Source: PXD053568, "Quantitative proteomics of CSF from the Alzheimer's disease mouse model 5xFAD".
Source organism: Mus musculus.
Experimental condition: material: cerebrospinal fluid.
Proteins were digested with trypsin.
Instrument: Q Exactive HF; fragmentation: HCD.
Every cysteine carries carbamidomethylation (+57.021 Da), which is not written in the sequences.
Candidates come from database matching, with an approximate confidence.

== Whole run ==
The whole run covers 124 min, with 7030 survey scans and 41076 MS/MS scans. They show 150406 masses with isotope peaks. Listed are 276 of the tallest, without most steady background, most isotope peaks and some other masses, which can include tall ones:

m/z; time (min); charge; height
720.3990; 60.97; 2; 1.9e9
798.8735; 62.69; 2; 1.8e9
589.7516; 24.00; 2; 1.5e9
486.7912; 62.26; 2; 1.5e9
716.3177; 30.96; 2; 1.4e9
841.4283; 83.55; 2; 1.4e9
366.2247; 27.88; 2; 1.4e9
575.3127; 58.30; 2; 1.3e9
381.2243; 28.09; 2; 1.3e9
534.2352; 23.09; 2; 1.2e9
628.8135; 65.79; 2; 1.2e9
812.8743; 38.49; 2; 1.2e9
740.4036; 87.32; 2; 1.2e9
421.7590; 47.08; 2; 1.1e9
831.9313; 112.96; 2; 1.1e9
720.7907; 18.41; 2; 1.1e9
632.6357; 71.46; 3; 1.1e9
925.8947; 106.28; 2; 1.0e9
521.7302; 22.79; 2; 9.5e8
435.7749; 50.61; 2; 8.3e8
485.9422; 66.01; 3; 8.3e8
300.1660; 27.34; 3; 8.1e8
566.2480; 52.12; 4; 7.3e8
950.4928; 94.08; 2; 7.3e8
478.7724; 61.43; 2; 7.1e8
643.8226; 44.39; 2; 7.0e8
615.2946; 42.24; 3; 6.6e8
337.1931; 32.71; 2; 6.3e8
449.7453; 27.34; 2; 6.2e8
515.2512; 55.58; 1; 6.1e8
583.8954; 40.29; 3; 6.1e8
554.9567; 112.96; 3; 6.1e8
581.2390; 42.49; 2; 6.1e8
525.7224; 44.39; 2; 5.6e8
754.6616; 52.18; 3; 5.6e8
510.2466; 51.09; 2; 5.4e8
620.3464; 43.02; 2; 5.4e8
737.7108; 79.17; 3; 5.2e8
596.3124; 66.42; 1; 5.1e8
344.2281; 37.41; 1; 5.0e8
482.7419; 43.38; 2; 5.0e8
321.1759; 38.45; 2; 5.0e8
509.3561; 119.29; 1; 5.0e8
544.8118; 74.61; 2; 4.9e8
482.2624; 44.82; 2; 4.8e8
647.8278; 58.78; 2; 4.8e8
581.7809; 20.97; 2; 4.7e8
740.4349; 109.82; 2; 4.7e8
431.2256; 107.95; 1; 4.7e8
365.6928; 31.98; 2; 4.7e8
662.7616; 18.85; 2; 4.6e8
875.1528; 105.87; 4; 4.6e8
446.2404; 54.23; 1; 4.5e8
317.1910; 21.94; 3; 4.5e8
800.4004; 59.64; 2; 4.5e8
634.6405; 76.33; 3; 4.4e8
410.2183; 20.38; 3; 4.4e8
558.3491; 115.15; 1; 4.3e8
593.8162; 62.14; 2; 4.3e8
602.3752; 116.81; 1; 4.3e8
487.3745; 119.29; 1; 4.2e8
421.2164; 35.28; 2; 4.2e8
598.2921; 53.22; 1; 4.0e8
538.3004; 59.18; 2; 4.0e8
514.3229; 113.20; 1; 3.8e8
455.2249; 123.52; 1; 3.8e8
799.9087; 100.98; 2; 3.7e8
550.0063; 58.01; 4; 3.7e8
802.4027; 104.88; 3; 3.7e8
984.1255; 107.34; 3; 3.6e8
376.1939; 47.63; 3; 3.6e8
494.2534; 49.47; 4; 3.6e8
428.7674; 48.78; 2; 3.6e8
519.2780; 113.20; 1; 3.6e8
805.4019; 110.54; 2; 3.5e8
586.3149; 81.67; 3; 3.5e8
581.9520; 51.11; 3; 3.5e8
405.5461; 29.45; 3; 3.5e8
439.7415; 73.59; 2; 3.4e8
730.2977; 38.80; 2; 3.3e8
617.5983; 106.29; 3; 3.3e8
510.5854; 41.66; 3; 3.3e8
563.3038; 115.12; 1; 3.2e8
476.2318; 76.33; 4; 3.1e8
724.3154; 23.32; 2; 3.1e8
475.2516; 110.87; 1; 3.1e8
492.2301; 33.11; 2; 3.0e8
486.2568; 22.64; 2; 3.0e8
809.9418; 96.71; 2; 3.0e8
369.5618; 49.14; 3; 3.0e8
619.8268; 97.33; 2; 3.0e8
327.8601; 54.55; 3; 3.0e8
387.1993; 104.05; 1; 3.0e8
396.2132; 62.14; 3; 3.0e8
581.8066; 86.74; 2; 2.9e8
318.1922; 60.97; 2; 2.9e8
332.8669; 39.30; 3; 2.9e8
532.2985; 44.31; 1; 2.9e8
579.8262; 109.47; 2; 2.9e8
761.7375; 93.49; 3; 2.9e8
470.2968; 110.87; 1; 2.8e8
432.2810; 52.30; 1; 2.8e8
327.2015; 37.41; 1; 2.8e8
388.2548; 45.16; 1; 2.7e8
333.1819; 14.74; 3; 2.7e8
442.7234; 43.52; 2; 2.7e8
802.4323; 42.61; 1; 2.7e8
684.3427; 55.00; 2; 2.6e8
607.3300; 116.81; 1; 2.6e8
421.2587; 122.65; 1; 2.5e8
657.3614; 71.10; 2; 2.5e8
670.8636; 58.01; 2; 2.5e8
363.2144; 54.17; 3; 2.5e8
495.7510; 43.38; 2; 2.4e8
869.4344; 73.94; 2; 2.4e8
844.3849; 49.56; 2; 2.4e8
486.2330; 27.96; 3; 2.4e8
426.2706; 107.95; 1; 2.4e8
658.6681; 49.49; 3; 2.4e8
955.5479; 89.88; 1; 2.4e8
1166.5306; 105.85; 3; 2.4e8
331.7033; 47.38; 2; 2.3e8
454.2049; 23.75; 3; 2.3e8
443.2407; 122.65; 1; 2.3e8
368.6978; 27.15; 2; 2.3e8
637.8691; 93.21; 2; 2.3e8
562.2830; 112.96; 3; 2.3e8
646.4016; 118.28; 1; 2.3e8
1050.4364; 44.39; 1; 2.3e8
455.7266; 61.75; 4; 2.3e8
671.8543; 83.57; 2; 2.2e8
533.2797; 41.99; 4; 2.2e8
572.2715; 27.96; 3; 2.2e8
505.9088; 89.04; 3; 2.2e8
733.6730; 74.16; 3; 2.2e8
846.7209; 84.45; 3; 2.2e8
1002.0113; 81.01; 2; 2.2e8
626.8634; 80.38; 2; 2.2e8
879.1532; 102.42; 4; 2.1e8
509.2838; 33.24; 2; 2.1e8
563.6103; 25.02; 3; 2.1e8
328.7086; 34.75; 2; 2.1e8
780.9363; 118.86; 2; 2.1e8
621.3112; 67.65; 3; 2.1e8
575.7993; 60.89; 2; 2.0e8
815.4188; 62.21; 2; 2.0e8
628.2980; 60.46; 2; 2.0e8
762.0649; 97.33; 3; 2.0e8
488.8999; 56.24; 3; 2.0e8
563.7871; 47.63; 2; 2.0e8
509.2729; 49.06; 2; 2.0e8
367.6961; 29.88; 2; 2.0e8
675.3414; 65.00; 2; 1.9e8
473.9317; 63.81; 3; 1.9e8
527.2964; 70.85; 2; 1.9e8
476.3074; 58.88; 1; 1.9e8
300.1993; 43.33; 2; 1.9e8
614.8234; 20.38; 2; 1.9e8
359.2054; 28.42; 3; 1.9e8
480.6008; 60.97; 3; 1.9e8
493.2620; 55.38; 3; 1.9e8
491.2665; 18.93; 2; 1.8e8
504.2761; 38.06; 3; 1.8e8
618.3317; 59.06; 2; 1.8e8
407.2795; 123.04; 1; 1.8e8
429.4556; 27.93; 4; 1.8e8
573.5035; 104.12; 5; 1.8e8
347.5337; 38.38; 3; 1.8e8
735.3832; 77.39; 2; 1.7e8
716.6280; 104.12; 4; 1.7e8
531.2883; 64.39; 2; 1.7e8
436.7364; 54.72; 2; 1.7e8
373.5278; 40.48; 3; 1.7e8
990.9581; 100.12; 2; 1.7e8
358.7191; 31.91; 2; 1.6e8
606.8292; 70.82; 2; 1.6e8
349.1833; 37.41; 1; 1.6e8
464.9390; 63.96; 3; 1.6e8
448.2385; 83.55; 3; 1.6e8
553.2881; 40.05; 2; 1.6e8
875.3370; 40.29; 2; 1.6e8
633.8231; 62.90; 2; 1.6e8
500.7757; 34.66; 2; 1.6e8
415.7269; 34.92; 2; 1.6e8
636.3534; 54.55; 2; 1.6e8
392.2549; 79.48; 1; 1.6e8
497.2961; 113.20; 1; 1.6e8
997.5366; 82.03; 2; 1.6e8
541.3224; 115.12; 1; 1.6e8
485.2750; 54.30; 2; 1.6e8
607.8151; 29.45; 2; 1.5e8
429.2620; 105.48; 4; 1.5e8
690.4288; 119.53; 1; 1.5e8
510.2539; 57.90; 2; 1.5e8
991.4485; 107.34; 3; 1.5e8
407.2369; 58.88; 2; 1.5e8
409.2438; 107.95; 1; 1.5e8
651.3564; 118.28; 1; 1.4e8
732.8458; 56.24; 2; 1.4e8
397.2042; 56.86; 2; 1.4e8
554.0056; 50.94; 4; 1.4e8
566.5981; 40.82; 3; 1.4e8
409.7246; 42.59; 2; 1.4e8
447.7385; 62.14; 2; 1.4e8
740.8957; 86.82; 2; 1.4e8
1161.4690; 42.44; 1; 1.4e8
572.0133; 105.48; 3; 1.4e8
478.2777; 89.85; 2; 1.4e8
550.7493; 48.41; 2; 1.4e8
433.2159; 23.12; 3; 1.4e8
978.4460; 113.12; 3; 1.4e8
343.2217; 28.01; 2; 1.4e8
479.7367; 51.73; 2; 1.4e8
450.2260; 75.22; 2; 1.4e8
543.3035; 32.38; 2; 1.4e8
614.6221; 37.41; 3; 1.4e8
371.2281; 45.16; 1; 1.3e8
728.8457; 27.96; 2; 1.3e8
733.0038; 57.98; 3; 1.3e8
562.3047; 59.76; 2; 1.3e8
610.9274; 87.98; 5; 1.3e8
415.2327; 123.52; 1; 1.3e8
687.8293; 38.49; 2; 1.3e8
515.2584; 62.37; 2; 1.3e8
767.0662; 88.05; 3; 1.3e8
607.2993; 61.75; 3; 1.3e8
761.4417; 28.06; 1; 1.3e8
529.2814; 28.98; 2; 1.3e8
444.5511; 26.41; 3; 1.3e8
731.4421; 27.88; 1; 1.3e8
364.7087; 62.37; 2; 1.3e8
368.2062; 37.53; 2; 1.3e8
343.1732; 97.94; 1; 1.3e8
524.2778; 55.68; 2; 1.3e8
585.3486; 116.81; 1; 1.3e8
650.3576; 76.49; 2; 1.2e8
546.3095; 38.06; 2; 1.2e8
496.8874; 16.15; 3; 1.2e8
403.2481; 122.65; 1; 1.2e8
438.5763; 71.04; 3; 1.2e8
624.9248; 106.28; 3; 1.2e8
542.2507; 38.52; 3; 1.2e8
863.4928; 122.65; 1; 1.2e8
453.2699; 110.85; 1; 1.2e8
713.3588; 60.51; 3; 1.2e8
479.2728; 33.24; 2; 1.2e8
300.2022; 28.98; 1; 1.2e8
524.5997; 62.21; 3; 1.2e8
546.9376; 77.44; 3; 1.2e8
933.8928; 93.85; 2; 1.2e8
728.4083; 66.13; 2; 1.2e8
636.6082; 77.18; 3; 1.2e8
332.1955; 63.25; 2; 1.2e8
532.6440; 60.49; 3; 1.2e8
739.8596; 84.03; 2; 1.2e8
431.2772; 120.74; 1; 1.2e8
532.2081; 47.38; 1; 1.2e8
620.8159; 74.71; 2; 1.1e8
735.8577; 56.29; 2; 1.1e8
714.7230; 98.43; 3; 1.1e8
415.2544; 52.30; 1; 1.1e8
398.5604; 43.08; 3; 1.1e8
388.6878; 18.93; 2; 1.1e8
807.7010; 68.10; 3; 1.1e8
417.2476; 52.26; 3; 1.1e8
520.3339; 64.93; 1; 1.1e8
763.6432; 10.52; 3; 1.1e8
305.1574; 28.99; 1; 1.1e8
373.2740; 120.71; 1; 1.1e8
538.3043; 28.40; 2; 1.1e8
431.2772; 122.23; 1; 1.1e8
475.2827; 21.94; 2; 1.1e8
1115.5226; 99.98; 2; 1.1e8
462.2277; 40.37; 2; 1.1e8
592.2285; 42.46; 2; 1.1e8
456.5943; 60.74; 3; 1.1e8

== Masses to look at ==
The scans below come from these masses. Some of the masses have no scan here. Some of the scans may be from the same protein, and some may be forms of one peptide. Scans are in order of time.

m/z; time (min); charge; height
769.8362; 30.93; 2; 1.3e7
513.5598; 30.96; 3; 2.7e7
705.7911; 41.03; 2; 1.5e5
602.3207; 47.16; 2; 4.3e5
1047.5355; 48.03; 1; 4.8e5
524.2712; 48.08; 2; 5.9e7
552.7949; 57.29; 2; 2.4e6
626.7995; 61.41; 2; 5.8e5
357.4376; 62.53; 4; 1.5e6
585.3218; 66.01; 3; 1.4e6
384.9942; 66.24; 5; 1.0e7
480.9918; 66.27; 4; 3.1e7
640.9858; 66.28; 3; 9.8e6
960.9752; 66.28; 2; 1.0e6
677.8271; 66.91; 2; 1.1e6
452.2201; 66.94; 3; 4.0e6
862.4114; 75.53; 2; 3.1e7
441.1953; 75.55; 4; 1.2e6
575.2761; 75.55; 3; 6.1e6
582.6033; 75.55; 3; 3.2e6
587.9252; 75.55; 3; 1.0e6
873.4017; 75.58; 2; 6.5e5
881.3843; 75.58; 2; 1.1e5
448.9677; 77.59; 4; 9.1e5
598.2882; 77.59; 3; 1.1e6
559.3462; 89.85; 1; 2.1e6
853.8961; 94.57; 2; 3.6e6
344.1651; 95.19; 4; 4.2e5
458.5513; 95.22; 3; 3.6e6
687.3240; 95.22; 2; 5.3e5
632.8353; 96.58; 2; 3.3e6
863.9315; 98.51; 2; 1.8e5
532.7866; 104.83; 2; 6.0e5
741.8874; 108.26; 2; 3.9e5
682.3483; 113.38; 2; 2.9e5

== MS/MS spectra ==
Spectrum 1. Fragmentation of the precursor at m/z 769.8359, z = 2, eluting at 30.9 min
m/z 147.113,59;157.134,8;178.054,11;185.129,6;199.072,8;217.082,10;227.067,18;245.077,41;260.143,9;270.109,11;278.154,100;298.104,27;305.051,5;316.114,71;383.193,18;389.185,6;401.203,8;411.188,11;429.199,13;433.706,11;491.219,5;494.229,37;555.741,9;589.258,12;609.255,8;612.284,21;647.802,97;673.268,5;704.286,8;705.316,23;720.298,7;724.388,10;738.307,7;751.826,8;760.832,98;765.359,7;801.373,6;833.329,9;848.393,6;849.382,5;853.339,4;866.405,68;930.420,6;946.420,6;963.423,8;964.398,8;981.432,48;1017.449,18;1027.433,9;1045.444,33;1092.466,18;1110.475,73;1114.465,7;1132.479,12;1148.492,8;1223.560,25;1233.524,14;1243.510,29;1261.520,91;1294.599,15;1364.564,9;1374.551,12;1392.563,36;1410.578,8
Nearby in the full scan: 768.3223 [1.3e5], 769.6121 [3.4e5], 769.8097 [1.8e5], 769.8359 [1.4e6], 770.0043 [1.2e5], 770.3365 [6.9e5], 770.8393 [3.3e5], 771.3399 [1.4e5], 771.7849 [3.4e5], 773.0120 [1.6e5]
Candidates:
* EDALEDTRDSEMK [99%]
Peak labels:
y1: 147.113
AL-CO internal: 157.134
AL internal: 185.129
a2: 217.082
b2-H2O: 227.067
b2: 245.077
y2-H2O: 260.143
y2: 278.154
b3-H2O: 298.104
b3: 316.114
y3-H2O: 389.185
a4: 401.203
b4-H2O: 411.188
b4: 429.199
y7++: 433.706
y8++: 491.219
y4: 494.229
y9++: 555.741
y5: 609.255
y10++: 612.284
y11++: 647.802
b6: 673.268
y12++: 705.316
parent-H2O++: 760.832
y6: 765.359
y7-H2O: 848.393
y7-NH3: 849.382
y7: 866.405
b8: 930.420
y8-H2O: 963.423
y8-NH3: 964.398
y8: 981.432
a9: 1017.449
b9-H2O: 1027.433
b9: 1045.444
y9-H2O: 1092.466
y9: 1110.475
b10-H2O: 1114.465
b10: 1132.479
y10: 1223.560
a11: 1233.524
b11-H2O: 1243.510
b11: 1261.520
y11: 1294.599
a12: 1364.564
b12-H2O: 1374.551
b12: 1392.563

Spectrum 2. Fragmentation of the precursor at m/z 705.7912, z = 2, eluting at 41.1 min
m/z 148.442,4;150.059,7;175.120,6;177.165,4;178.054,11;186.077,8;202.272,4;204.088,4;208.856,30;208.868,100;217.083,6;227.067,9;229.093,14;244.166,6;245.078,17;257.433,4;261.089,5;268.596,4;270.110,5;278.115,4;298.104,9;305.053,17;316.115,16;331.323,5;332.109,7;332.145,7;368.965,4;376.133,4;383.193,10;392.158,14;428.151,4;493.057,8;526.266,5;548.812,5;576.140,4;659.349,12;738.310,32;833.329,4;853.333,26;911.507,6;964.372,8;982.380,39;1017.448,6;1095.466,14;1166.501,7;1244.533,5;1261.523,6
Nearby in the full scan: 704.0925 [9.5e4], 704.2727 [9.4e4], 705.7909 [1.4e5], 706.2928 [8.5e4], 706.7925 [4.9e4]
Relative to scan 1, the neutral mass is about 128.09 Da lighter. The peaks in common include that scan's b2, b3 and b11. Moved by the same mass: scan 1's y2 to 150.059 (y1 here), y7 to 738.310 (y6 here), y8 to 853.333 (y7 here), y9 to 982.380 (y8 here), y10 to 1095.466 (y9 here).
Candidates:
* EDALEDTRDSEM [99%]
Peak labels:
y1: 150.059
a2: 217.083
b2-H2O: 227.067
b2: 245.078
y2-H2O: 261.089
b3-H2O: 298.104
b3: 316.115
DSE internal: 332.109
y6: 738.310
y7: 853.333
y8-H2O: 964.372
y8: 982.380
y9: 1095.466
y10: 1166.501
b11: 1261.523

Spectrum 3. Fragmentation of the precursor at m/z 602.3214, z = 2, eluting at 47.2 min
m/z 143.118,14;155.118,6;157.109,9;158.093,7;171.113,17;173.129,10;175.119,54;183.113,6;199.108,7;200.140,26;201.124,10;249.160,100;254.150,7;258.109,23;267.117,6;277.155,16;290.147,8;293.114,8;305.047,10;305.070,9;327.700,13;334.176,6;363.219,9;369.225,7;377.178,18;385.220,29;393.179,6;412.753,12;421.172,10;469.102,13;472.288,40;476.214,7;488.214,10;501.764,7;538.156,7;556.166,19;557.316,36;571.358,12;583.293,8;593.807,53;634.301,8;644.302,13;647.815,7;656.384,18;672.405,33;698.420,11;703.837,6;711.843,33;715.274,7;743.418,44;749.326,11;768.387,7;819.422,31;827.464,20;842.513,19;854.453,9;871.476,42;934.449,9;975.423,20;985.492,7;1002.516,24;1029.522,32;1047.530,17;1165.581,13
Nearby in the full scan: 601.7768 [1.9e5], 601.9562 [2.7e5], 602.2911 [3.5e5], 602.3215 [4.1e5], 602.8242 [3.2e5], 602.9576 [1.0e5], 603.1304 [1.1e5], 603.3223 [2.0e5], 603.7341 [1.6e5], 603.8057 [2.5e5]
Candidates:
* RIDSLLESDR [99%]
Peak labels:
y1-H2O: 157.109
y1-NH3: 158.093
y1: 175.119
y2: 290.147
y3: 377.178
b3: 385.220
y4-H2O: 488.214
parent-NH3++: 593.807
b6: 698.420
y7: 819.422
b7: 827.464
y8: 934.449
b9: 1029.522
y9: 1047.530

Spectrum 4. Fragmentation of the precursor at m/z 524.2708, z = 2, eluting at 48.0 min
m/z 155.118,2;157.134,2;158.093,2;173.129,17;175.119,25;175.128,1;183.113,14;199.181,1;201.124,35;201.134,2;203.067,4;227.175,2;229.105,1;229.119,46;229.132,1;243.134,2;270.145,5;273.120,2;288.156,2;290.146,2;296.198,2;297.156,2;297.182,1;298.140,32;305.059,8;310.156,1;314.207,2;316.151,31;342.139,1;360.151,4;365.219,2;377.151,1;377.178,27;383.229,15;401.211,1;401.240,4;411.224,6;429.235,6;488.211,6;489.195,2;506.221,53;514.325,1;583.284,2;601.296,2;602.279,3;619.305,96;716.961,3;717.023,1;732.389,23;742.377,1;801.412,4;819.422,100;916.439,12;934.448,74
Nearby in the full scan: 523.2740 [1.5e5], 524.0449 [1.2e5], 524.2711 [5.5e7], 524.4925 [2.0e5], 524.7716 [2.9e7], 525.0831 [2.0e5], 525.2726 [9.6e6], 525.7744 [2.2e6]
Compared with scan 3, this peptide measures about 156.10 Da lighter. The peaks in common include that scan's y1, y2, y3, y7 and y8. Shifted by that mass: scan 3's b3 to 229.119 (b2 here).
Candidates:
* IDSLLESDR [99%]
Peak labels:
y1-NH3: 158.093
y1: 175.119
LL-CO internal: 199.181
a2: 201.124
DS internal: 203.067
LL internal: 227.175
b2: 229.119
LE internal: 243.134
y2-NH3: 273.120
a3: 288.156
y2: 290.146
SLL-H2O internal: 296.198
b3-H2O: 298.140
y5++: 310.156
SLL internal: 314.207
b3: 316.151
y3-NH3: 360.151
y3: 377.178
y7-H2O++: 401.211
a4: 401.240
b4-H2O: 411.224
b4: 429.235
y4-H2O: 488.211
y4-NH3: 489.195
y4: 506.221
y5-H2O: 601.296
y5-NH3: 602.279
y5: 619.305
y6: 732.389
y7-H2O: 801.412
y7: 819.422
y8-H2O: 916.439
y8: 934.448

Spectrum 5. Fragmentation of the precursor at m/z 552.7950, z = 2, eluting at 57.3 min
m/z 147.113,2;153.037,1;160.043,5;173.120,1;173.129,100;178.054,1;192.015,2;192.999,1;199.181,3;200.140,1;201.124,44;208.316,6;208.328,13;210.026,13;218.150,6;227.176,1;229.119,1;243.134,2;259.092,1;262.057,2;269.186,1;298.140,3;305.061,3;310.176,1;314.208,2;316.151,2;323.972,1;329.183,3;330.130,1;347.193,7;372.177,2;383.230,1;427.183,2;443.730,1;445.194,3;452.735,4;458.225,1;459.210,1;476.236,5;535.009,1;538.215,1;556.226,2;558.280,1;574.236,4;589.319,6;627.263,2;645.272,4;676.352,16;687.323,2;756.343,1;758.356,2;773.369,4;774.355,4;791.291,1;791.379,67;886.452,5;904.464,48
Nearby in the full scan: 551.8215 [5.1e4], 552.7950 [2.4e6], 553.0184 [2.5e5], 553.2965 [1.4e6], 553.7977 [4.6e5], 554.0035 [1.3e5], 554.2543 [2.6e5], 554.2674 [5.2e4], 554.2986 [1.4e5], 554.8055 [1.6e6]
Candidates:
* SLLN(+0.98)SLEEAK [99%]
Peak labels:
y1: 147.113
a2: 173.129
LL-CO internal: 199.181
y2-H2O: 200.140
b2: 201.124
y2: 218.150
LL internal: 227.176
LN(+0.98) internal: 229.119
LE internal: 243.134
EE internal: 259.092
LN(+0.98)S-H2O internal: 298.140
b3: 314.208
LN(+0.98)S internal: 316.151
y3-H2O: 329.183
EEA internal: 330.130
y3: 347.193
LEE internal: 372.177
y8-H2O++: 443.730
N(+0.98)SLE internal: 445.194
y8++: 452.735
y4-H2O: 458.225
y4-NH3: 459.210
y4: 476.236
y5: 589.319
y6: 676.352
y7-H2O: 773.369
y7-NH3: 774.355
y7: 791.379
y8-H2O: 886.452
y8: 904.464

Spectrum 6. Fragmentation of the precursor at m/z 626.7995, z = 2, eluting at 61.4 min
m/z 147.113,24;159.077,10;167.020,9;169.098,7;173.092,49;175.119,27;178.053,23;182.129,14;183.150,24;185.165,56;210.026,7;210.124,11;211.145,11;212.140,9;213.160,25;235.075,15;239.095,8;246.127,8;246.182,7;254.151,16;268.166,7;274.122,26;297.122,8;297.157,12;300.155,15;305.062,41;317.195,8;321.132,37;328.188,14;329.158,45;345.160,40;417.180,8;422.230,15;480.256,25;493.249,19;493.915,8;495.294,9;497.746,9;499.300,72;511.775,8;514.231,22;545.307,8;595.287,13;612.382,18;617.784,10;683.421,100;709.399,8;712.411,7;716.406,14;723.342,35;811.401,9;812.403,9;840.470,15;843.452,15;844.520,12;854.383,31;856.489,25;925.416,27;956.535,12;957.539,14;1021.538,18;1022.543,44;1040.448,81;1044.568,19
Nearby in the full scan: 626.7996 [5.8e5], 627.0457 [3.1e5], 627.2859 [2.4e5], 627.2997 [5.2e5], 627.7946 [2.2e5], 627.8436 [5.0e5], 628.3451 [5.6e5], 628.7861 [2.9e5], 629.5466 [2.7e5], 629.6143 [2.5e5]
Candidates:
* VLDAMQDSFAR [90%]
Peak labels:
y1: 175.119
a2: 185.165
b2: 213.160
LDA internal: 300.155
b3: 328.188
y4: 480.256
y5: 595.287
y6: 723.342
y7: 854.383
y8: 925.416
y9: 1040.448

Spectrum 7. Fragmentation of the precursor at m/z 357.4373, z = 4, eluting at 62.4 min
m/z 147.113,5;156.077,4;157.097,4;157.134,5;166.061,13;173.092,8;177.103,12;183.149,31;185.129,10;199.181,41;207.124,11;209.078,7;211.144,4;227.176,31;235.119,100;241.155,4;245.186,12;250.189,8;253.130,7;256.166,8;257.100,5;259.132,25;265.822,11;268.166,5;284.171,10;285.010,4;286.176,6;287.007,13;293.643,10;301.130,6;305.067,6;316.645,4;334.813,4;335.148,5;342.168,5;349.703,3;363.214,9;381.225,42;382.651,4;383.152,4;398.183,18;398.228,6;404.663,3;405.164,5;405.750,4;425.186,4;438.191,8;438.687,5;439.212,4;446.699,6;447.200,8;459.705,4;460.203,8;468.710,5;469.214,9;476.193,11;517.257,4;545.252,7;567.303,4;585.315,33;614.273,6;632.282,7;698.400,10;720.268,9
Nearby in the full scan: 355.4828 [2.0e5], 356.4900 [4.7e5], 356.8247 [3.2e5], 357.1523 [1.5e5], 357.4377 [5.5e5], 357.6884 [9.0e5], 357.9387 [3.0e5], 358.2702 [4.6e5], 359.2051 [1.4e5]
Candidates:
* PHYFSPIGFPHK [99%]
Peak labels:
y1: 147.113
a2: 207.124
b2: 235.119
y7+++: 265.822
PIG internal: 268.166
y2: 284.171
b5++: 316.645
y6++: 349.703
y3-H2O: 363.214
y3: 381.225
b3: 398.183
y7++: 398.228
GFPH internal: 439.212
a4: 517.257
b4: 545.252
y5: 585.315
b5-H2O: 614.273
b5: 632.282
y6: 698.400

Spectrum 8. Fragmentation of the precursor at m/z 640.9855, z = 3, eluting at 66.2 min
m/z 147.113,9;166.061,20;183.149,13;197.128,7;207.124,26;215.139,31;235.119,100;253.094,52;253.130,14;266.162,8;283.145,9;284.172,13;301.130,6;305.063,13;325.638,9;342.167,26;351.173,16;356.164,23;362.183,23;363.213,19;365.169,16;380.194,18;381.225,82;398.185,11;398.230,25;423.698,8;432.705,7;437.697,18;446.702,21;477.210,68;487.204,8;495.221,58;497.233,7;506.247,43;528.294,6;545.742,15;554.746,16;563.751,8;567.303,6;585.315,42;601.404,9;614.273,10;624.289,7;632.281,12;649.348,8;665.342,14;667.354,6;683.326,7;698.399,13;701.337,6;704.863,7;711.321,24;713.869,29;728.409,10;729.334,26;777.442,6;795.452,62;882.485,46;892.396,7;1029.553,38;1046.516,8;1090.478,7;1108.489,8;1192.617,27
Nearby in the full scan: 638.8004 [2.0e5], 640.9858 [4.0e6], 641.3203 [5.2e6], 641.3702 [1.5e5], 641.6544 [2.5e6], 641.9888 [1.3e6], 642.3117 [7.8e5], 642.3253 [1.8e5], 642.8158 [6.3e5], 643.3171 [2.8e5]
Against scan 7, this peptide measures about 494.21 Da heavier. The peaks in common include scan 7's y1, y2, y3, y5, y6 and y7++. Moved by the same mass, divided by the ion's charge: scan 7's b2 to 729.334 (b6 here), b3 to 892.396 (b7 here), b5++ to 563.751 (b9++ here).
Candidates:
* ELHDPHYFSPIGFPHK [99%]
Peak labels:
y1: 147.113
PH-CO internal: 207.124
a2: 215.139
PH internal: 235.119
HD internal: 253.094
y2-H2O: 266.162
y2: 284.172
HY internal: 301.130
b6-H2O++: 356.164
b3-H2O: 362.183
y3-H2O: 363.213
b6++: 365.169
b3: 380.194
y3: 381.225
PHY internal: 398.185
y7++: 398.230
b7-H2O++: 437.697
b7++: 446.702
b4-H2O: 477.210
HDPH internal: 487.204
b4: 495.221
y4: 528.294
b9-H2O++: 554.746
b9++: 563.751
y5: 585.315
PHYFS internal: 632.281
PIGFPH internal: 649.348
y11++: 665.342
y6: 698.399
a6: 701.337
y12-H2O++: 704.863
b6-H2O: 711.321
y12++: 713.869
b6: 729.334
y7: 795.452
y8: 882.485
b7: 892.396
y9: 1029.553
b9-H2O: 1108.489
y10: 1192.617

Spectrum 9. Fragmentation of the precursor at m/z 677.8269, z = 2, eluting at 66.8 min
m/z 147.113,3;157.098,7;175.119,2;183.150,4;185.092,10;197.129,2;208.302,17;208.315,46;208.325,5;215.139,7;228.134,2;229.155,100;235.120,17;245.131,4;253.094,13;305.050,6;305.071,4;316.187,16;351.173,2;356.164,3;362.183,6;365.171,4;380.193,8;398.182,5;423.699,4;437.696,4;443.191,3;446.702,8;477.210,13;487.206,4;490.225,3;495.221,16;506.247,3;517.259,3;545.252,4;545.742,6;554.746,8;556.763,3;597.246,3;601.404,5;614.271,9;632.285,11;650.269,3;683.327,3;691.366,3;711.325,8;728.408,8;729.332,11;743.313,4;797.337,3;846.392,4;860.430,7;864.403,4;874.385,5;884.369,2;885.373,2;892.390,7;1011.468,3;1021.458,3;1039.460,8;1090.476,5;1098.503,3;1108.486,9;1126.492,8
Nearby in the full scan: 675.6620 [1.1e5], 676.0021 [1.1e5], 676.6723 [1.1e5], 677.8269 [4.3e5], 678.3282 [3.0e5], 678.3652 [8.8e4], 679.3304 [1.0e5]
Compared with scan 8, this peptide measures about 566.30 Da lighter. The peaks in common include that scan's b3, b4, b6, b6++, b7 and b7++. Shifted by that mass: scan 8's y7 to 229.155 (y2 here), y8 to 316.187 (y3 here).
Candidates:
* ELHDPHYFSPI [99%]
Peak labels:
SP-CO internal: 157.098
SP internal: 185.092
a2: 215.139
y2: 229.155
PH internal: 235.120
HD internal: 253.094
y3: 316.187
b6-H2O++: 356.164
b3-H2O: 362.183
b6++: 365.171
b3: 380.193
PHY internal: 398.182
b7-H2O++: 437.696
b7++: 446.702
b4-H2O: 477.210
HDPH internal: 487.206
b4: 495.221
PHYF internal: 545.252
b9-H2O++: 554.746
y9++: 556.763
PHYFS internal: 632.285
b6-H2O: 711.325
b6: 729.332
y7: 860.430
a7: 864.403
b7-H2O: 874.385
b7: 892.390
a8: 1011.468
b8-H2O: 1021.458
b8: 1039.460
a9: 1098.503
b9-H2O: 1108.486
b9: 1126.492

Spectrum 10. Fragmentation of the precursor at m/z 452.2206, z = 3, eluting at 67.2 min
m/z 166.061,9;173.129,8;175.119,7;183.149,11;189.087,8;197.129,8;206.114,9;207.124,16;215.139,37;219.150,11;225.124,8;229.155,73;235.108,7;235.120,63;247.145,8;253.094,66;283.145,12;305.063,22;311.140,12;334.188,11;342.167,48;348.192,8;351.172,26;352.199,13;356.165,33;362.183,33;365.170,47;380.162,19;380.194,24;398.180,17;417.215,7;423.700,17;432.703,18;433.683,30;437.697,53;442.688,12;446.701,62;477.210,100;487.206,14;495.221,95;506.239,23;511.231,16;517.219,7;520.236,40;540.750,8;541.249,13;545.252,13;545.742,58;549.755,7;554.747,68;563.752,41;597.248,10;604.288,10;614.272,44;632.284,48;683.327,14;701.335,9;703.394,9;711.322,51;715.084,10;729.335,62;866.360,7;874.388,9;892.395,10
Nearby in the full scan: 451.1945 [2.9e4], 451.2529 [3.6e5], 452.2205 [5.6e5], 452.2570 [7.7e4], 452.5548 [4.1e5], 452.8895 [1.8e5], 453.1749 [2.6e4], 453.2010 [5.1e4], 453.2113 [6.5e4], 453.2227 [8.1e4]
The same neutral mass as scan 9, at another charge and at about the same time. Shared peaks include scan 9's b3, b4, b6, b6++, b7, b7++ and y2.
Candidates:
* ELHDPHYFSPI [99%]
Peak labels:
PH-CO internal: 207.124
a2: 215.139
b2-H2O: 225.124
y2: 229.155
FS internal: 235.108
PH internal: 235.120
HD internal: 253.094
YF-CO internal: 283.145
YF internal: 311.140
a3: 352.199
b6-H2O++: 356.165
b3-H2O: 362.183
b6++: 365.170
b3: 380.194
PHY internal: 398.180
b7-H2O++: 437.697
b7++: 446.701
b4-H2O: 477.210
HDPH internal: 487.206
b4: 495.221
b8-H2O++: 511.231
b8++: 520.236
PHYF internal: 545.252
b9-H2O++: 554.747
b9++: 563.752
PHYFS internal: 632.284
a6: 701.335
b6-H2O: 711.322
b6: 729.335
b7-H2O: 874.388
b7: 892.395

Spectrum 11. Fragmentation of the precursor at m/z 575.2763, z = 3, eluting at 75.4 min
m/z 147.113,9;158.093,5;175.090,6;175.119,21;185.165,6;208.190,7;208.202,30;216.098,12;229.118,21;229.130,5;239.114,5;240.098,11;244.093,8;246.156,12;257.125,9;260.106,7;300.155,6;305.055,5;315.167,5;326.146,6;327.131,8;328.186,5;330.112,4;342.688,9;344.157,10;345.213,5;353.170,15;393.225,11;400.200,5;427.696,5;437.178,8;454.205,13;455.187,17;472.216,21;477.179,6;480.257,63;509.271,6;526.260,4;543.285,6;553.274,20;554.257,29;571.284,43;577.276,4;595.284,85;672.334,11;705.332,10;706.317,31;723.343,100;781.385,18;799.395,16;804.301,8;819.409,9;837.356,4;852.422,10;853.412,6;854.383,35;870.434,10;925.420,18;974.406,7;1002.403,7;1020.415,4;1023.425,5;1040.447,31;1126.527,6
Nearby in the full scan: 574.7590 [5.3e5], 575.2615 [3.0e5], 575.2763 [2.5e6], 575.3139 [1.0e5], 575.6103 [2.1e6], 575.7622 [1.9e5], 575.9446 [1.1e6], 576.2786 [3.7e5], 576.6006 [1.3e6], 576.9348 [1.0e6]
Compared with scan 6, this peptide measures about 471.22 Da heavier. The peaks in common include scan 6's y1, y4, y5, y6, y7, y8 and y9. Moved by the same mass: that scan's b3 to 799.395 (b7 here).
Candidates:
* QQSQVLDAMQDSFAR [99%]
Peak labels:
y1-NH3: 158.093
y1: 175.119
QS internal: 216.098
LD internal: 229.118
a2: 229.130
b2-H2O: 239.114
b2-NH3: 240.098
QD internal: 244.093
y2: 246.156
b2: 257.125
MQ internal: 260.106
LDA internal: 300.155
SQV internal: 315.167
b3-H2O: 326.146
b3-NH3: 327.131
VLD internal: 328.186
b3: 344.157
y6-H2O++: 353.170
y3: 393.225
y7++: 427.696
b4-H2O: 454.205
b4-NH3: 455.187
b4: 472.216
y4: 480.257
a5: 543.285
b5-H2O: 553.274
b5-NH3: 554.257
b5: 571.284
y5: 595.284
y6-H2O: 705.332
y6-NH3: 706.317
y6: 723.343
b7-H2O: 781.385
b7: 799.395
y7-NH3: 837.356
b8-H2O: 852.422
b8-NH3: 853.412
y7: 854.383
b8: 870.434
y8: 925.420
y9-NH3: 1023.425
y9: 1040.447

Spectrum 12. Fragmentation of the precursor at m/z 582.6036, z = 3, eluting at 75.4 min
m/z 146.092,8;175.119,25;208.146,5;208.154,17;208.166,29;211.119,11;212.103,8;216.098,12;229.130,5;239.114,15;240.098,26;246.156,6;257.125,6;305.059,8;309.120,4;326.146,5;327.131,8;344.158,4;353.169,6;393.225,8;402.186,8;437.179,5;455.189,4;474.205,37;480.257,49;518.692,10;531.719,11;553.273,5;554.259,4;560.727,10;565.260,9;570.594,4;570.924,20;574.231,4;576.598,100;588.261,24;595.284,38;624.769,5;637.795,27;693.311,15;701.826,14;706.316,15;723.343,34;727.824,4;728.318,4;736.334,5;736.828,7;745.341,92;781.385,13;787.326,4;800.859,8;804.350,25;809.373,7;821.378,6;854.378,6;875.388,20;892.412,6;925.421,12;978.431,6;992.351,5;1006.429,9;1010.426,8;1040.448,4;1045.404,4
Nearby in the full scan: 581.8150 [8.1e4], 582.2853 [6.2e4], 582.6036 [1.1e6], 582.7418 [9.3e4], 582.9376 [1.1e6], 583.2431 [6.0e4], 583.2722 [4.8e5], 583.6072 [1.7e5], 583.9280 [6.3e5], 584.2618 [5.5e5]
Compared with scan 11, this peptide measures about 21.98 Da heavier. Recurring here: that scan's y1, y2, y3, y4, y5, y6, y7 and y8. Shifted by that mass: that scan's b7 to 821.378, b8 to 892.412.
Candidates:
* QQSQVLDAMQDSFAR, carrying a sodium ion in place of a proton (+21.982 Da) at an undetermined site [90%]
Peak labels:
y1: 175.119
QS internal: 216.098
a2: 229.130
b2-H2O: 239.114
b2-NH3: 240.098
y2: 246.156
b2: 257.125
b3-H2O: 326.146
b3-NH3: 327.131
b3: 344.158
y6-H2O++: 353.169
y3: 393.225
b4-NH3: 455.189
y4: 480.257
y9++: 531.719
b5-H2O: 553.273
b5-NH3: 554.259
parent-H2O+++: 576.598
y10++: 588.261
y5: 595.284
y11++: 637.795
y12-NH3++: 693.311
y12++: 701.826
y6-NH3: 706.316
y6: 723.343
y13-H2O++: 736.334
y13-NH3++: 736.828
y13++: 745.341
y14-NH3++: 800.859
b7-NH3: 804.350
y14++: 809.373
b7: 821.378
y7: 854.378
b8-NH3: 875.388
b8: 892.412
y8: 925.421
b9-NH3: 1006.429
y9-NH3: 1045.404

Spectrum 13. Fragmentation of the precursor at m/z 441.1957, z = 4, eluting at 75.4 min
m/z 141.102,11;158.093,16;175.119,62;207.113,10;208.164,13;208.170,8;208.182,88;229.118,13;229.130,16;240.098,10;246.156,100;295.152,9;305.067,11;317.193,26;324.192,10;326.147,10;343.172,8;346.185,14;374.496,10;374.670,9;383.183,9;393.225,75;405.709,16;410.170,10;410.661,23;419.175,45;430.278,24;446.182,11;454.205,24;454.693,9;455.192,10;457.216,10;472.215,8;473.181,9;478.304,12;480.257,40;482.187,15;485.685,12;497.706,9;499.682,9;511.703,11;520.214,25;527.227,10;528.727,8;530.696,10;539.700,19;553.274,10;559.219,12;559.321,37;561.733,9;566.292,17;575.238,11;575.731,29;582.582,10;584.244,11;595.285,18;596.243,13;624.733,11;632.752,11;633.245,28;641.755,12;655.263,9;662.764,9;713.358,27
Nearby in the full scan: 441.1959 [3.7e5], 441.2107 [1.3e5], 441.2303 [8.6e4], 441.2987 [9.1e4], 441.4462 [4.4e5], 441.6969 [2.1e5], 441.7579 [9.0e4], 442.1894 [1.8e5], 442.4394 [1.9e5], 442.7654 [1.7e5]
Compared with scan 11, the neutral mass is about 37.95 Da heavier. Shared peaks include scan 11's b4, y1, y2, y3, y4 and y5.
Candidates:
* QQSQVLDAMQDSFAR and a calcium ion in place of two protons (+37.947 Da), position not fixed by the fragments [90%]
Peak labels:
y1-NH3: 158.093
y1: 175.119
a2: 229.130
b2-NH3: 240.098
y2: 246.156
b3-H2O: 326.147
y3: 393.225
b4-H2O: 454.205
b4-NH3: 455.192
b4: 472.215
y4: 480.257
y9-H2O++: 530.696
y9++: 539.700
b5-H2O: 553.274
y5: 595.285
y10++: 596.243

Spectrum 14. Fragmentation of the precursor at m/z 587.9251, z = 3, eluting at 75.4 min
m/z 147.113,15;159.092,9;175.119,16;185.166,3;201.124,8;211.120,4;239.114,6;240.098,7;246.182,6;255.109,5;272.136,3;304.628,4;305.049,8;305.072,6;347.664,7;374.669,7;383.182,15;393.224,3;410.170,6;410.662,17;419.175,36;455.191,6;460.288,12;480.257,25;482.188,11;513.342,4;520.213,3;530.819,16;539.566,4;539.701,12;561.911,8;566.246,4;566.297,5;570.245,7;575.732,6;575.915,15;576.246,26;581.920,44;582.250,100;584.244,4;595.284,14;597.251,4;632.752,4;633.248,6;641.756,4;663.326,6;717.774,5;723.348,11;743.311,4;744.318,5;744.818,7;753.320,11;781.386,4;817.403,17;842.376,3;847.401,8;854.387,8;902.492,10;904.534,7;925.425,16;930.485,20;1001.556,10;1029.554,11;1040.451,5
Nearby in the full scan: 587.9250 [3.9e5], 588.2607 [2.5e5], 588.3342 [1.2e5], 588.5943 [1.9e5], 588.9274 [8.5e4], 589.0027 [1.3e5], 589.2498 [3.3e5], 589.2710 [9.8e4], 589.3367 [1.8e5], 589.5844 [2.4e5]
The same neutral mass as scan 13, at another charge and at about the same time. Shared peaks include that scan's y1, y3, y4, y5 and y9++.
Candidates:
* QQSQVLDAMQDSFAR, carrying a calcium ion in place of two protons (+37.947 Da) at an undetermined site [90%]
Peak labels:
y1: 175.119
b2-H2O: 239.114
b2-NH3: 240.098
y3: 393.224
b4-NH3: 455.191
y4: 480.257
y9++: 539.701
parent-H2O+++: 581.920
parent-NH3+++: 582.250
y5: 595.284
y6: 723.348
y13-H2O++: 744.318
y13-NH3++: 744.818
y13++: 753.320
y7: 854.387
y8: 925.425

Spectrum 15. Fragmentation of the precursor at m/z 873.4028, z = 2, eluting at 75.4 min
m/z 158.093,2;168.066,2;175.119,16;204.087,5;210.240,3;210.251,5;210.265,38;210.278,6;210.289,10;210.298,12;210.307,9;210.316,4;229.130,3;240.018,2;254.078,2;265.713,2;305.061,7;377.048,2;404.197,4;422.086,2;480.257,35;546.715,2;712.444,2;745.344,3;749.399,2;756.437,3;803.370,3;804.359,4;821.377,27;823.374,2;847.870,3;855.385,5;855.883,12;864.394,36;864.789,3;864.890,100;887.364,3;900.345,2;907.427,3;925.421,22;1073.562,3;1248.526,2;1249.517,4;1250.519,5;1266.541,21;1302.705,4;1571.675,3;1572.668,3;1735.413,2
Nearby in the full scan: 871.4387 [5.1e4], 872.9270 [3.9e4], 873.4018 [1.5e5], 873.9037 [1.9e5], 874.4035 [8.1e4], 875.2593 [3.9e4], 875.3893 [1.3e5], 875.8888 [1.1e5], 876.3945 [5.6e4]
Same neutral mass and time as scan 12, whose b7, y4, y8 and y13++ recur. So this is probably the same peptide, although on its own this scan gives no match.
Candidates: unassigned

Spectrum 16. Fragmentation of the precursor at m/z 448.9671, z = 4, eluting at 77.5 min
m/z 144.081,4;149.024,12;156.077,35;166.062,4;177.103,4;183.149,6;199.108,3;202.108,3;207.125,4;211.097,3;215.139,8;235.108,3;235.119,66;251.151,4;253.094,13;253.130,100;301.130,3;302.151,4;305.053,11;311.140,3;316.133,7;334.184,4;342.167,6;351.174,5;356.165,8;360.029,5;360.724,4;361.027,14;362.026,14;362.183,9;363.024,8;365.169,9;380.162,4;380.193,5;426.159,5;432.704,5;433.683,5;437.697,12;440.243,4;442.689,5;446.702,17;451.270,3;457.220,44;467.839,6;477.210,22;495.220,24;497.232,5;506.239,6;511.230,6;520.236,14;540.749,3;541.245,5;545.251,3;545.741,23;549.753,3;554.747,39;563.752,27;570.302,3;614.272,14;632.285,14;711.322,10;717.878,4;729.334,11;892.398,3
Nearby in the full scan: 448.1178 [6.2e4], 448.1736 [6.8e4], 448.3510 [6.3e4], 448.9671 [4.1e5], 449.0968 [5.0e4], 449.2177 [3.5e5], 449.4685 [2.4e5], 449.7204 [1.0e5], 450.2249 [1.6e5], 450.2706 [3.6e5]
Compared with scan 8, the neutral mass is about 128.10 Da lighter. The peaks in common include that scan's b3, b4, b6, b6++, b7, b7++ and b9++. Shifted by that mass, divided by the ion's charge: scan 8's y2 to 156.077 (y1 here), y3 to 253.130 (y2 here), y5 to 457.220 (y4 here), y6 to 570.302 (y5 here), y7++ to 334.184 (y6++ here).
Candidates:
* ELHDPHYFSPIGFPH [99%]
Peak labels:
y1: 156.077
a2: 215.139
FS internal: 235.108
y2-H2O: 235.119
LH internal: 251.151
HD internal: 253.094
y2: 253.130
HY internal: 301.130
GFP internal: 302.151
YF internal: 311.140
y6++: 334.184
b6-H2O++: 356.165
b3-H2O: 362.183
b6++: 365.169
b3: 380.193
b7-H2O++: 437.697
b7++: 446.702
y4: 457.220
b4-H2O: 477.210
b4: 495.220
b8-H2O++: 511.230
b8++: 520.236
PHYF internal: 545.251
b9-H2O++: 554.747
b9++: 563.752
y5: 570.302
PHYFS internal: 632.285
b6-H2O: 711.322
b6: 729.334
b7: 892.398

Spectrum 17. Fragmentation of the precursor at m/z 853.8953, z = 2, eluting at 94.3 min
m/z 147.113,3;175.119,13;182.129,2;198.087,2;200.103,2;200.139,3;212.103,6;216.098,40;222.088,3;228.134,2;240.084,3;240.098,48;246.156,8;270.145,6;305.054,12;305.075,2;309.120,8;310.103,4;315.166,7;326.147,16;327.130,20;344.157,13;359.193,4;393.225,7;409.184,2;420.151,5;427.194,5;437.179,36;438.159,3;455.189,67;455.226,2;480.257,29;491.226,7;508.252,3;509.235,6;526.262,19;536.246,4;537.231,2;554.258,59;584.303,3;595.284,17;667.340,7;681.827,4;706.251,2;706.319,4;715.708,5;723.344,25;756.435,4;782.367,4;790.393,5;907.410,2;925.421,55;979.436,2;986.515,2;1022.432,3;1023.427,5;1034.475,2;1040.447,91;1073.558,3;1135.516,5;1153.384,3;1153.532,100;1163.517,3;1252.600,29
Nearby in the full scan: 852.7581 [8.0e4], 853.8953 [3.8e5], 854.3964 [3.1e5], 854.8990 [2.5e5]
Relative to scan 11, the neutral mass is about 17.03 Da lighter. Recurring here: scan 11's y1, y2, y3, y4, y5, y6, y8 and y9. Shifted by that mass: that scan's b2 to 240.098, b3 to 327.130, b4 to 455.189, b5 to 554.258, b7 to 782.367.
Candidates:
* (-17.03)-QQSQVLDAMQDSFAR [99%]
Peak labels:
y1: 175.119
QS-H2O internal: 198.087
QV-CO internal: 200.139
a2: 212.103
QS internal: 216.098
b2-H2O: 222.088
QV internal: 228.134
b2: 240.098
y2: 246.156
b3-H2O: 309.120
b3-NH3: 310.103
SQV internal: 315.166
QSQ-H2O internal: 326.147
b3: 327.130
QSQ internal: 344.157
y3: 393.225
a4: 427.194
b4-H2O: 437.179
b4-NH3: 438.159
b4: 455.189
y4: 480.257
a5: 526.262
b5-H2O: 536.246
b5-NH3: 537.231
b5: 554.258
y5: 595.284
b6: 667.340
y12-H2O++: 681.827
y6-NH3: 706.319
y6: 723.344
b7: 782.367
y8-H2O: 907.410
y8: 925.421
y9-H2O: 1022.432
y9-NH3: 1023.427
y9: 1040.447
y10-H2O: 1135.516
y10: 1153.532
y11: 1252.600

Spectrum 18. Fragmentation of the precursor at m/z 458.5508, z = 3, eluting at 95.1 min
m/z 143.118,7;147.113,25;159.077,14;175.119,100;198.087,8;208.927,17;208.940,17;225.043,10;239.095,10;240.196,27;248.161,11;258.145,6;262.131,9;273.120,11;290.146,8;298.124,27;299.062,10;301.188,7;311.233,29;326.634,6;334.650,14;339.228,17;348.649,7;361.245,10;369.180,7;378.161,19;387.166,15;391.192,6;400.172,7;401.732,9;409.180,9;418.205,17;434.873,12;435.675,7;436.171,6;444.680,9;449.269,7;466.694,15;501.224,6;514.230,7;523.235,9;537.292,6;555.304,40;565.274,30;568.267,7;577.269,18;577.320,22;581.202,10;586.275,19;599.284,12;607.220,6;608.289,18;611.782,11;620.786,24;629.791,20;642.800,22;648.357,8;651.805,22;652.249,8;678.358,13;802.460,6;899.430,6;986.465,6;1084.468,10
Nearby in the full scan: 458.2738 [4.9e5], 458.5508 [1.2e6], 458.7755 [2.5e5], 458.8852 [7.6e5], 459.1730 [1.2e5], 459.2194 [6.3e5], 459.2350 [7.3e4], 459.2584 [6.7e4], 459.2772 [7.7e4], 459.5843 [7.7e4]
Candidates:
* ASGIIDTLFQDR, carrying a calcium ion in place of two protons (+37.947 Da) at an undetermined site [90%]
Peak labels:
b2: 159.077
y1: 175.119
b3-H2O: 198.087
SGI internal: 258.145
y2-NH3: 273.120
y2: 290.146
y3: 418.205
y11+++: 434.873
y7++: 466.694
y8-H2O++: 514.230
y8++: 523.235
y4: 565.274
y10-H2O++: 599.284
y10++: 608.289
y11-H2O++: 642.800
y11++: 651.805
y5: 678.358

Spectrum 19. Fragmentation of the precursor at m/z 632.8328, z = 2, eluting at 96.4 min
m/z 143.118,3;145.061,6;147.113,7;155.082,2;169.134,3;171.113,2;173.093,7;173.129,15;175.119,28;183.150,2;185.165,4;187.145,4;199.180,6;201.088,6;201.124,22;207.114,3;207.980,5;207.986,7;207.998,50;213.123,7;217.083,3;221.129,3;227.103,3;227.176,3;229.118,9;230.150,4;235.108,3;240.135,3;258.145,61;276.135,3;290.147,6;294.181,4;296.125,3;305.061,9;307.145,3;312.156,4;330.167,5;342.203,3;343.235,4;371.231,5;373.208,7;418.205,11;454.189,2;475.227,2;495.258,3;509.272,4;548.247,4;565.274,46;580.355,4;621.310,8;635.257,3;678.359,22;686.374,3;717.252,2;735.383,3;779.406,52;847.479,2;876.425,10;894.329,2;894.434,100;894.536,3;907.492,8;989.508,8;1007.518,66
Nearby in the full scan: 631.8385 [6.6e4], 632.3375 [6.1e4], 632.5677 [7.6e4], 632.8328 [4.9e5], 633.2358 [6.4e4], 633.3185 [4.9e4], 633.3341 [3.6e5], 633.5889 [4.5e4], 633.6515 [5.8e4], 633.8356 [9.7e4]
Against scan 18, the neutral mass is about 108.98 Da lighter. The peaks in common include that scan's y1, y2, y3, y4 and y5.
Candidates:
* SGIIDTLFQDR [99%]
Peak labels:
GI-CO internal: 143.118
b2: 145.061
GI internal: 171.113
y1: 175.119
II-CO internal: 199.180
ID-CO internal: 201.124
DT internal: 217.083
II internal: 227.176
ID internal: 229.118
a3: 230.150
b3-H2O: 240.135
b3: 258.145
FQ internal: 276.135
y2: 290.147
IDT-H2O internal: 312.156
IDT internal: 330.167
IID internal: 342.203
a4: 343.235
b4: 371.231
y3: 418.205
y8-H2O++: 495.258
y4-NH3: 548.247
y4: 565.274
y5: 678.359
y6: 779.406
y7-H2O: 876.425
y7: 894.434
y8-H2O: 989.508
y8: 1007.518

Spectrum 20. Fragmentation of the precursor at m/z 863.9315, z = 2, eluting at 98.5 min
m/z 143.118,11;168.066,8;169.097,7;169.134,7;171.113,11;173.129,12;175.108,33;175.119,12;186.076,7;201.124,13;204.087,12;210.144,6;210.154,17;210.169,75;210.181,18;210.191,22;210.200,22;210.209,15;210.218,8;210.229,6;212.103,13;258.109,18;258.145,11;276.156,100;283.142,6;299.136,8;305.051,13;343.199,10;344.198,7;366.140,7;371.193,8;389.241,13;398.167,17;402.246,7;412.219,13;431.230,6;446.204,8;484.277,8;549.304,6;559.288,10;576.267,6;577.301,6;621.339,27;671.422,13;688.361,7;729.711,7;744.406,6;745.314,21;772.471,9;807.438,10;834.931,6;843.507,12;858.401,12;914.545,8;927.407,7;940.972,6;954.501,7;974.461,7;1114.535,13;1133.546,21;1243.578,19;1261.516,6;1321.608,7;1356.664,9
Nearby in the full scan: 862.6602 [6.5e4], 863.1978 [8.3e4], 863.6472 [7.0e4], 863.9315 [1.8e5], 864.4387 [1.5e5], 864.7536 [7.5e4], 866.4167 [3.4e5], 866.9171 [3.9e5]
Candidates:
* AADIIECFSVPVSYR [99%]
Peak labels:
y1: 175.119
b3: 258.109
a4: 343.199
b4: 371.193
b5: 484.277
y5: 621.339
y7: 807.438
y8: 954.501
y9: 1114.535
y10: 1243.578
y11: 1356.664

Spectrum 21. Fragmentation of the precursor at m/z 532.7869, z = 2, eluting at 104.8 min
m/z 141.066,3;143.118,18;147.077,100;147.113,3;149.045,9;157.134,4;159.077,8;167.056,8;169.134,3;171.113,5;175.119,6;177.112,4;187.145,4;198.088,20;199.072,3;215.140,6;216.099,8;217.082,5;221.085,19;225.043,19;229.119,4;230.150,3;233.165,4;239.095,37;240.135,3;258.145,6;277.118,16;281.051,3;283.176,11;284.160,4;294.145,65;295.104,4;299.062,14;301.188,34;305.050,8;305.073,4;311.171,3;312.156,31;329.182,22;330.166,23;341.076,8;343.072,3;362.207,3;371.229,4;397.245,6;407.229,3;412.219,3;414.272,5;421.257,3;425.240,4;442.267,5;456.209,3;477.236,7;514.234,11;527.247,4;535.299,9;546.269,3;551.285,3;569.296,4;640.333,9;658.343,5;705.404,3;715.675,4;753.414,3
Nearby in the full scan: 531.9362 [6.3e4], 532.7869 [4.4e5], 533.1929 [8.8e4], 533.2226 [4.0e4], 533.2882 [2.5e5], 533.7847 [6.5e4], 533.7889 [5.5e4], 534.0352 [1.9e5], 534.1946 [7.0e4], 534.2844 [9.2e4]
Candidates:
* ASGIIDTLFQ [99%]
Peak labels:
b2-H2O: 141.066
GI-CO internal: 143.118
y1: 147.077
b2: 159.077
GI internal: 171.113
TL-CO internal: 187.145
b3-H2O: 198.088
DT-H2O internal: 199.072
TL internal: 215.140
b3: 216.099
DT internal: 217.082
ID internal: 229.119
SGI-H2O internal: 240.135
SGI internal: 258.145
y2-NH3: 277.118
y2: 294.145
a4: 301.188
b4-H2O: 311.171
IDT-H2O internal: 312.156
b4: 329.182
IDT internal: 330.166
TLF internal: 362.207
SGII internal: 371.229
y3: 407.229
a5: 414.272
b5: 442.267
DTLF internal: 477.236
b7-H2O: 640.333
b7: 658.343
b8-H2O: 753.414

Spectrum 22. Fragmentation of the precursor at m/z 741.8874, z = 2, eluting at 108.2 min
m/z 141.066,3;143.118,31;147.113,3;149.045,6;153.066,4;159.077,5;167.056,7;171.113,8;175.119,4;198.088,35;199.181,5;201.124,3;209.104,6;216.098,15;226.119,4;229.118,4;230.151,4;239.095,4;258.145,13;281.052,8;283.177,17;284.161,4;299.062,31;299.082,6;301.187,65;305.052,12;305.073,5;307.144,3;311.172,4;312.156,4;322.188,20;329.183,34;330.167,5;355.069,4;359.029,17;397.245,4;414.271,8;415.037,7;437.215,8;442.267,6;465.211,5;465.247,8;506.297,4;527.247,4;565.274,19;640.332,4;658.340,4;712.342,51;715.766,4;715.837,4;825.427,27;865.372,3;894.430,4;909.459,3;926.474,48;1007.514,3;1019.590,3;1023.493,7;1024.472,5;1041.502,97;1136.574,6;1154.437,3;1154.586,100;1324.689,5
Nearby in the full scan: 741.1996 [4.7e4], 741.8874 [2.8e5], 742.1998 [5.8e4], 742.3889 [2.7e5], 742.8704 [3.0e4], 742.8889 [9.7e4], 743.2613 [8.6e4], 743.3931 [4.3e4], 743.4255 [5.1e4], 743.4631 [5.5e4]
Relative to scan 21, this peptide measures about 418.20 Da heavier. The peaks in common include scan 21's b2, b3, b4, b5 and b7. Shifted by that mass: scan 21's y1 to 565.274 (y4 here), y2 to 712.342 (y5 here), y3 to 825.427 (y6 here).
Candidates:
* ASGIIDTLFQDRF [99%]
Peak labels:
b2-H2O: 141.066
GI-CO internal: 143.118
b2: 159.077
GI internal: 171.113
b3-H2O: 198.088
ID-CO internal: 201.124
b3: 216.098
ID internal: 229.118
SGI internal: 258.145
a4: 301.187
b4-H2O: 311.172
IDT-H2O internal: 312.156
y2: 322.188
b4: 329.183
IDT internal: 330.167
a5: 414.271
y3: 437.215
b5: 442.267
y4: 565.274
b7-H2O: 640.332
b7: 658.340
y5: 712.342
y6: 825.427
y7: 926.474
y8-H2O: 1023.493
y8-NH3: 1024.472
y8: 1041.502
y9-H2O: 1136.574
y9: 1154.586
y11: 1324.689

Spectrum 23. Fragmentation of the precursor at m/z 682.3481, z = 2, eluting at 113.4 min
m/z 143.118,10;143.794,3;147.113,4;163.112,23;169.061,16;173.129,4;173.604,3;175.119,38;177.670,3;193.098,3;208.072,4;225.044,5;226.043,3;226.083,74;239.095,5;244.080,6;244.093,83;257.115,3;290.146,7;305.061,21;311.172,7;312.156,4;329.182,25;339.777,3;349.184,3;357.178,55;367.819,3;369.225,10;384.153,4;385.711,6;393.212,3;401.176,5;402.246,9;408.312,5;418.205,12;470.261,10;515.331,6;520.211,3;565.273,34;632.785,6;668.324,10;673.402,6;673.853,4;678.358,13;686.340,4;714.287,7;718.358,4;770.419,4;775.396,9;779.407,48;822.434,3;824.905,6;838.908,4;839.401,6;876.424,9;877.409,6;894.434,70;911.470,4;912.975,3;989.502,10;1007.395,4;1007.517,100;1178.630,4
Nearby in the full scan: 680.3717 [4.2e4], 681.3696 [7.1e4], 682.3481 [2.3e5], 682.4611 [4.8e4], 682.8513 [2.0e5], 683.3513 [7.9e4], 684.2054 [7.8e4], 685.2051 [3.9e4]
Against scan 18, this peptide measures about 9.95 Da lighter. Shared peaks include scan 18's y1, y2, y3, y4 and y5.
Candidates:
* (+27.99)-ASGIIDTLFQDR [90%]
Peak labels:
b2-H2O: 169.061
y1: 175.119
b3-H2O: 226.083
b3: 244.093
y2: 290.146
a4: 329.182
b4: 357.178
y3-NH3: 401.176
y3: 418.205
b5: 470.261
y4: 565.273
b7-H2O: 668.324
y5: 678.358
b7: 686.340
y6: 779.407
y7-H2O: 876.424
y7-NH3: 877.409
y7: 894.434
y8-H2O: 989.502
y8: 1007.517

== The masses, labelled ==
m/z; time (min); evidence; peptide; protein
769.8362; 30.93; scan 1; EDALEDTRDSEMK; Clu
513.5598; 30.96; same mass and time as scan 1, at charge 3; EDALEDTRDSEMK; Clu
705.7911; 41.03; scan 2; EDALEDTRDSEM; Clu
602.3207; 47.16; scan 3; RIDSLLESDR; Clu
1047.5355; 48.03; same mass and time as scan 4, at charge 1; IDSLLESDR; Clu
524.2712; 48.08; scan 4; IDSLLESDR; Clu
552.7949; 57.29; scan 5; SLLN(+0.98)SLEEAK; Clu
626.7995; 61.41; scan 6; VLDAMQDSFAR; Clu
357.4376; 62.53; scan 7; PHYFSPIGFPHK; Clu
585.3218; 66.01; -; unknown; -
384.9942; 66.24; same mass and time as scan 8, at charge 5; ELHDPHYFSPIGFPHK; Clu
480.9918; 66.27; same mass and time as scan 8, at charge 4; ELHDPHYFSPIGFPHK; Clu
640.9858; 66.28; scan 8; ELHDPHYFSPIGFPHK; Clu
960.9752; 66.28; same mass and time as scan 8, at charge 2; ELHDPHYFSPIGFPHK; Clu
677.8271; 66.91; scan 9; ELHDPHYFSPI; Clu
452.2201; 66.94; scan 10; ELHDPHYFSPI; Clu
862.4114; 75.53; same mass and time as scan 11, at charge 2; QQSQVLDAMQDSFAR; Clu
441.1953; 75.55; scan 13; QQSQVLDAMQDSFAR with a calcium ion in place of two protons (+37.947 Da) (unlocalised); Clu
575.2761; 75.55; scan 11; QQSQVLDAMQDSFAR; Clu
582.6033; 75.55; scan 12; QQSQVLDAMQDSFAR and a sodium ion in place of a proton (+21.982 Da), position not fixed by the fragments; Clu
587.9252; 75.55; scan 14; QQSQVLDAMQDSFAR with a calcium ion in place of two protons (+37.947 Da); the site is not settled; Clu
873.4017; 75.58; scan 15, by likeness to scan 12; QQSQVLDAMQDSFAR, carrying a sodium ion in place of a proton (+21.982 Da) at an undetermined site; Clu
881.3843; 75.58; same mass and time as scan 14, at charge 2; QQSQVLDAMQDSFAR + a calcium ion in place of two protons (+37.947 Da) (site open); Clu
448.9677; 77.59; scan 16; ELHDPHYFSPIGFPH; Clu
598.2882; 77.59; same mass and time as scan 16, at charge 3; ELHDPHYFSPIGFPH; Clu
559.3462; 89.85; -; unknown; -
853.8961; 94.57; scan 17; (-17.03)-QQSQVLDAMQDSFAR; Clu
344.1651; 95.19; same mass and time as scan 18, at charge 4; ASGIIDTLFQDR plus a calcium ion in place of two protons (+37.947 Da), site not determined; Clu
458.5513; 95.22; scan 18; ASGIIDTLFQDR and a calcium ion in place of two protons (+37.947 Da), position not fixed by the fragments; Clu
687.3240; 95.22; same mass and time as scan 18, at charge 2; ASGIIDTLFQDR, carrying a calcium ion in place of two protons (+37.947 Da) at an undetermined site; Clu
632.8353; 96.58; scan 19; SGIIDTLFQDR; Clu
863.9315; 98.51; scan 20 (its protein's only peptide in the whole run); AADIIECFSVPVSYR; Ptprt (rests on one peptide)
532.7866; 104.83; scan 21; ASGIIDTLFQ; Clu
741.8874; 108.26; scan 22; ASGIIDTLFQDRF; Clu
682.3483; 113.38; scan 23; (+27.99)-ASGIIDTLFQDR; Clu

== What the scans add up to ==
- Scans 1, 2, 3, 4, 5, 6, 7, 8, 9, 10, 11, 12, 13, 14, 16, 17, 18, 19, 21, 22 and 23: 15 peptides of Clusterin (Clu, Q06890). These scans cover residues 68-77, 81-93, 157-194 and 198-213 of its 448 residues.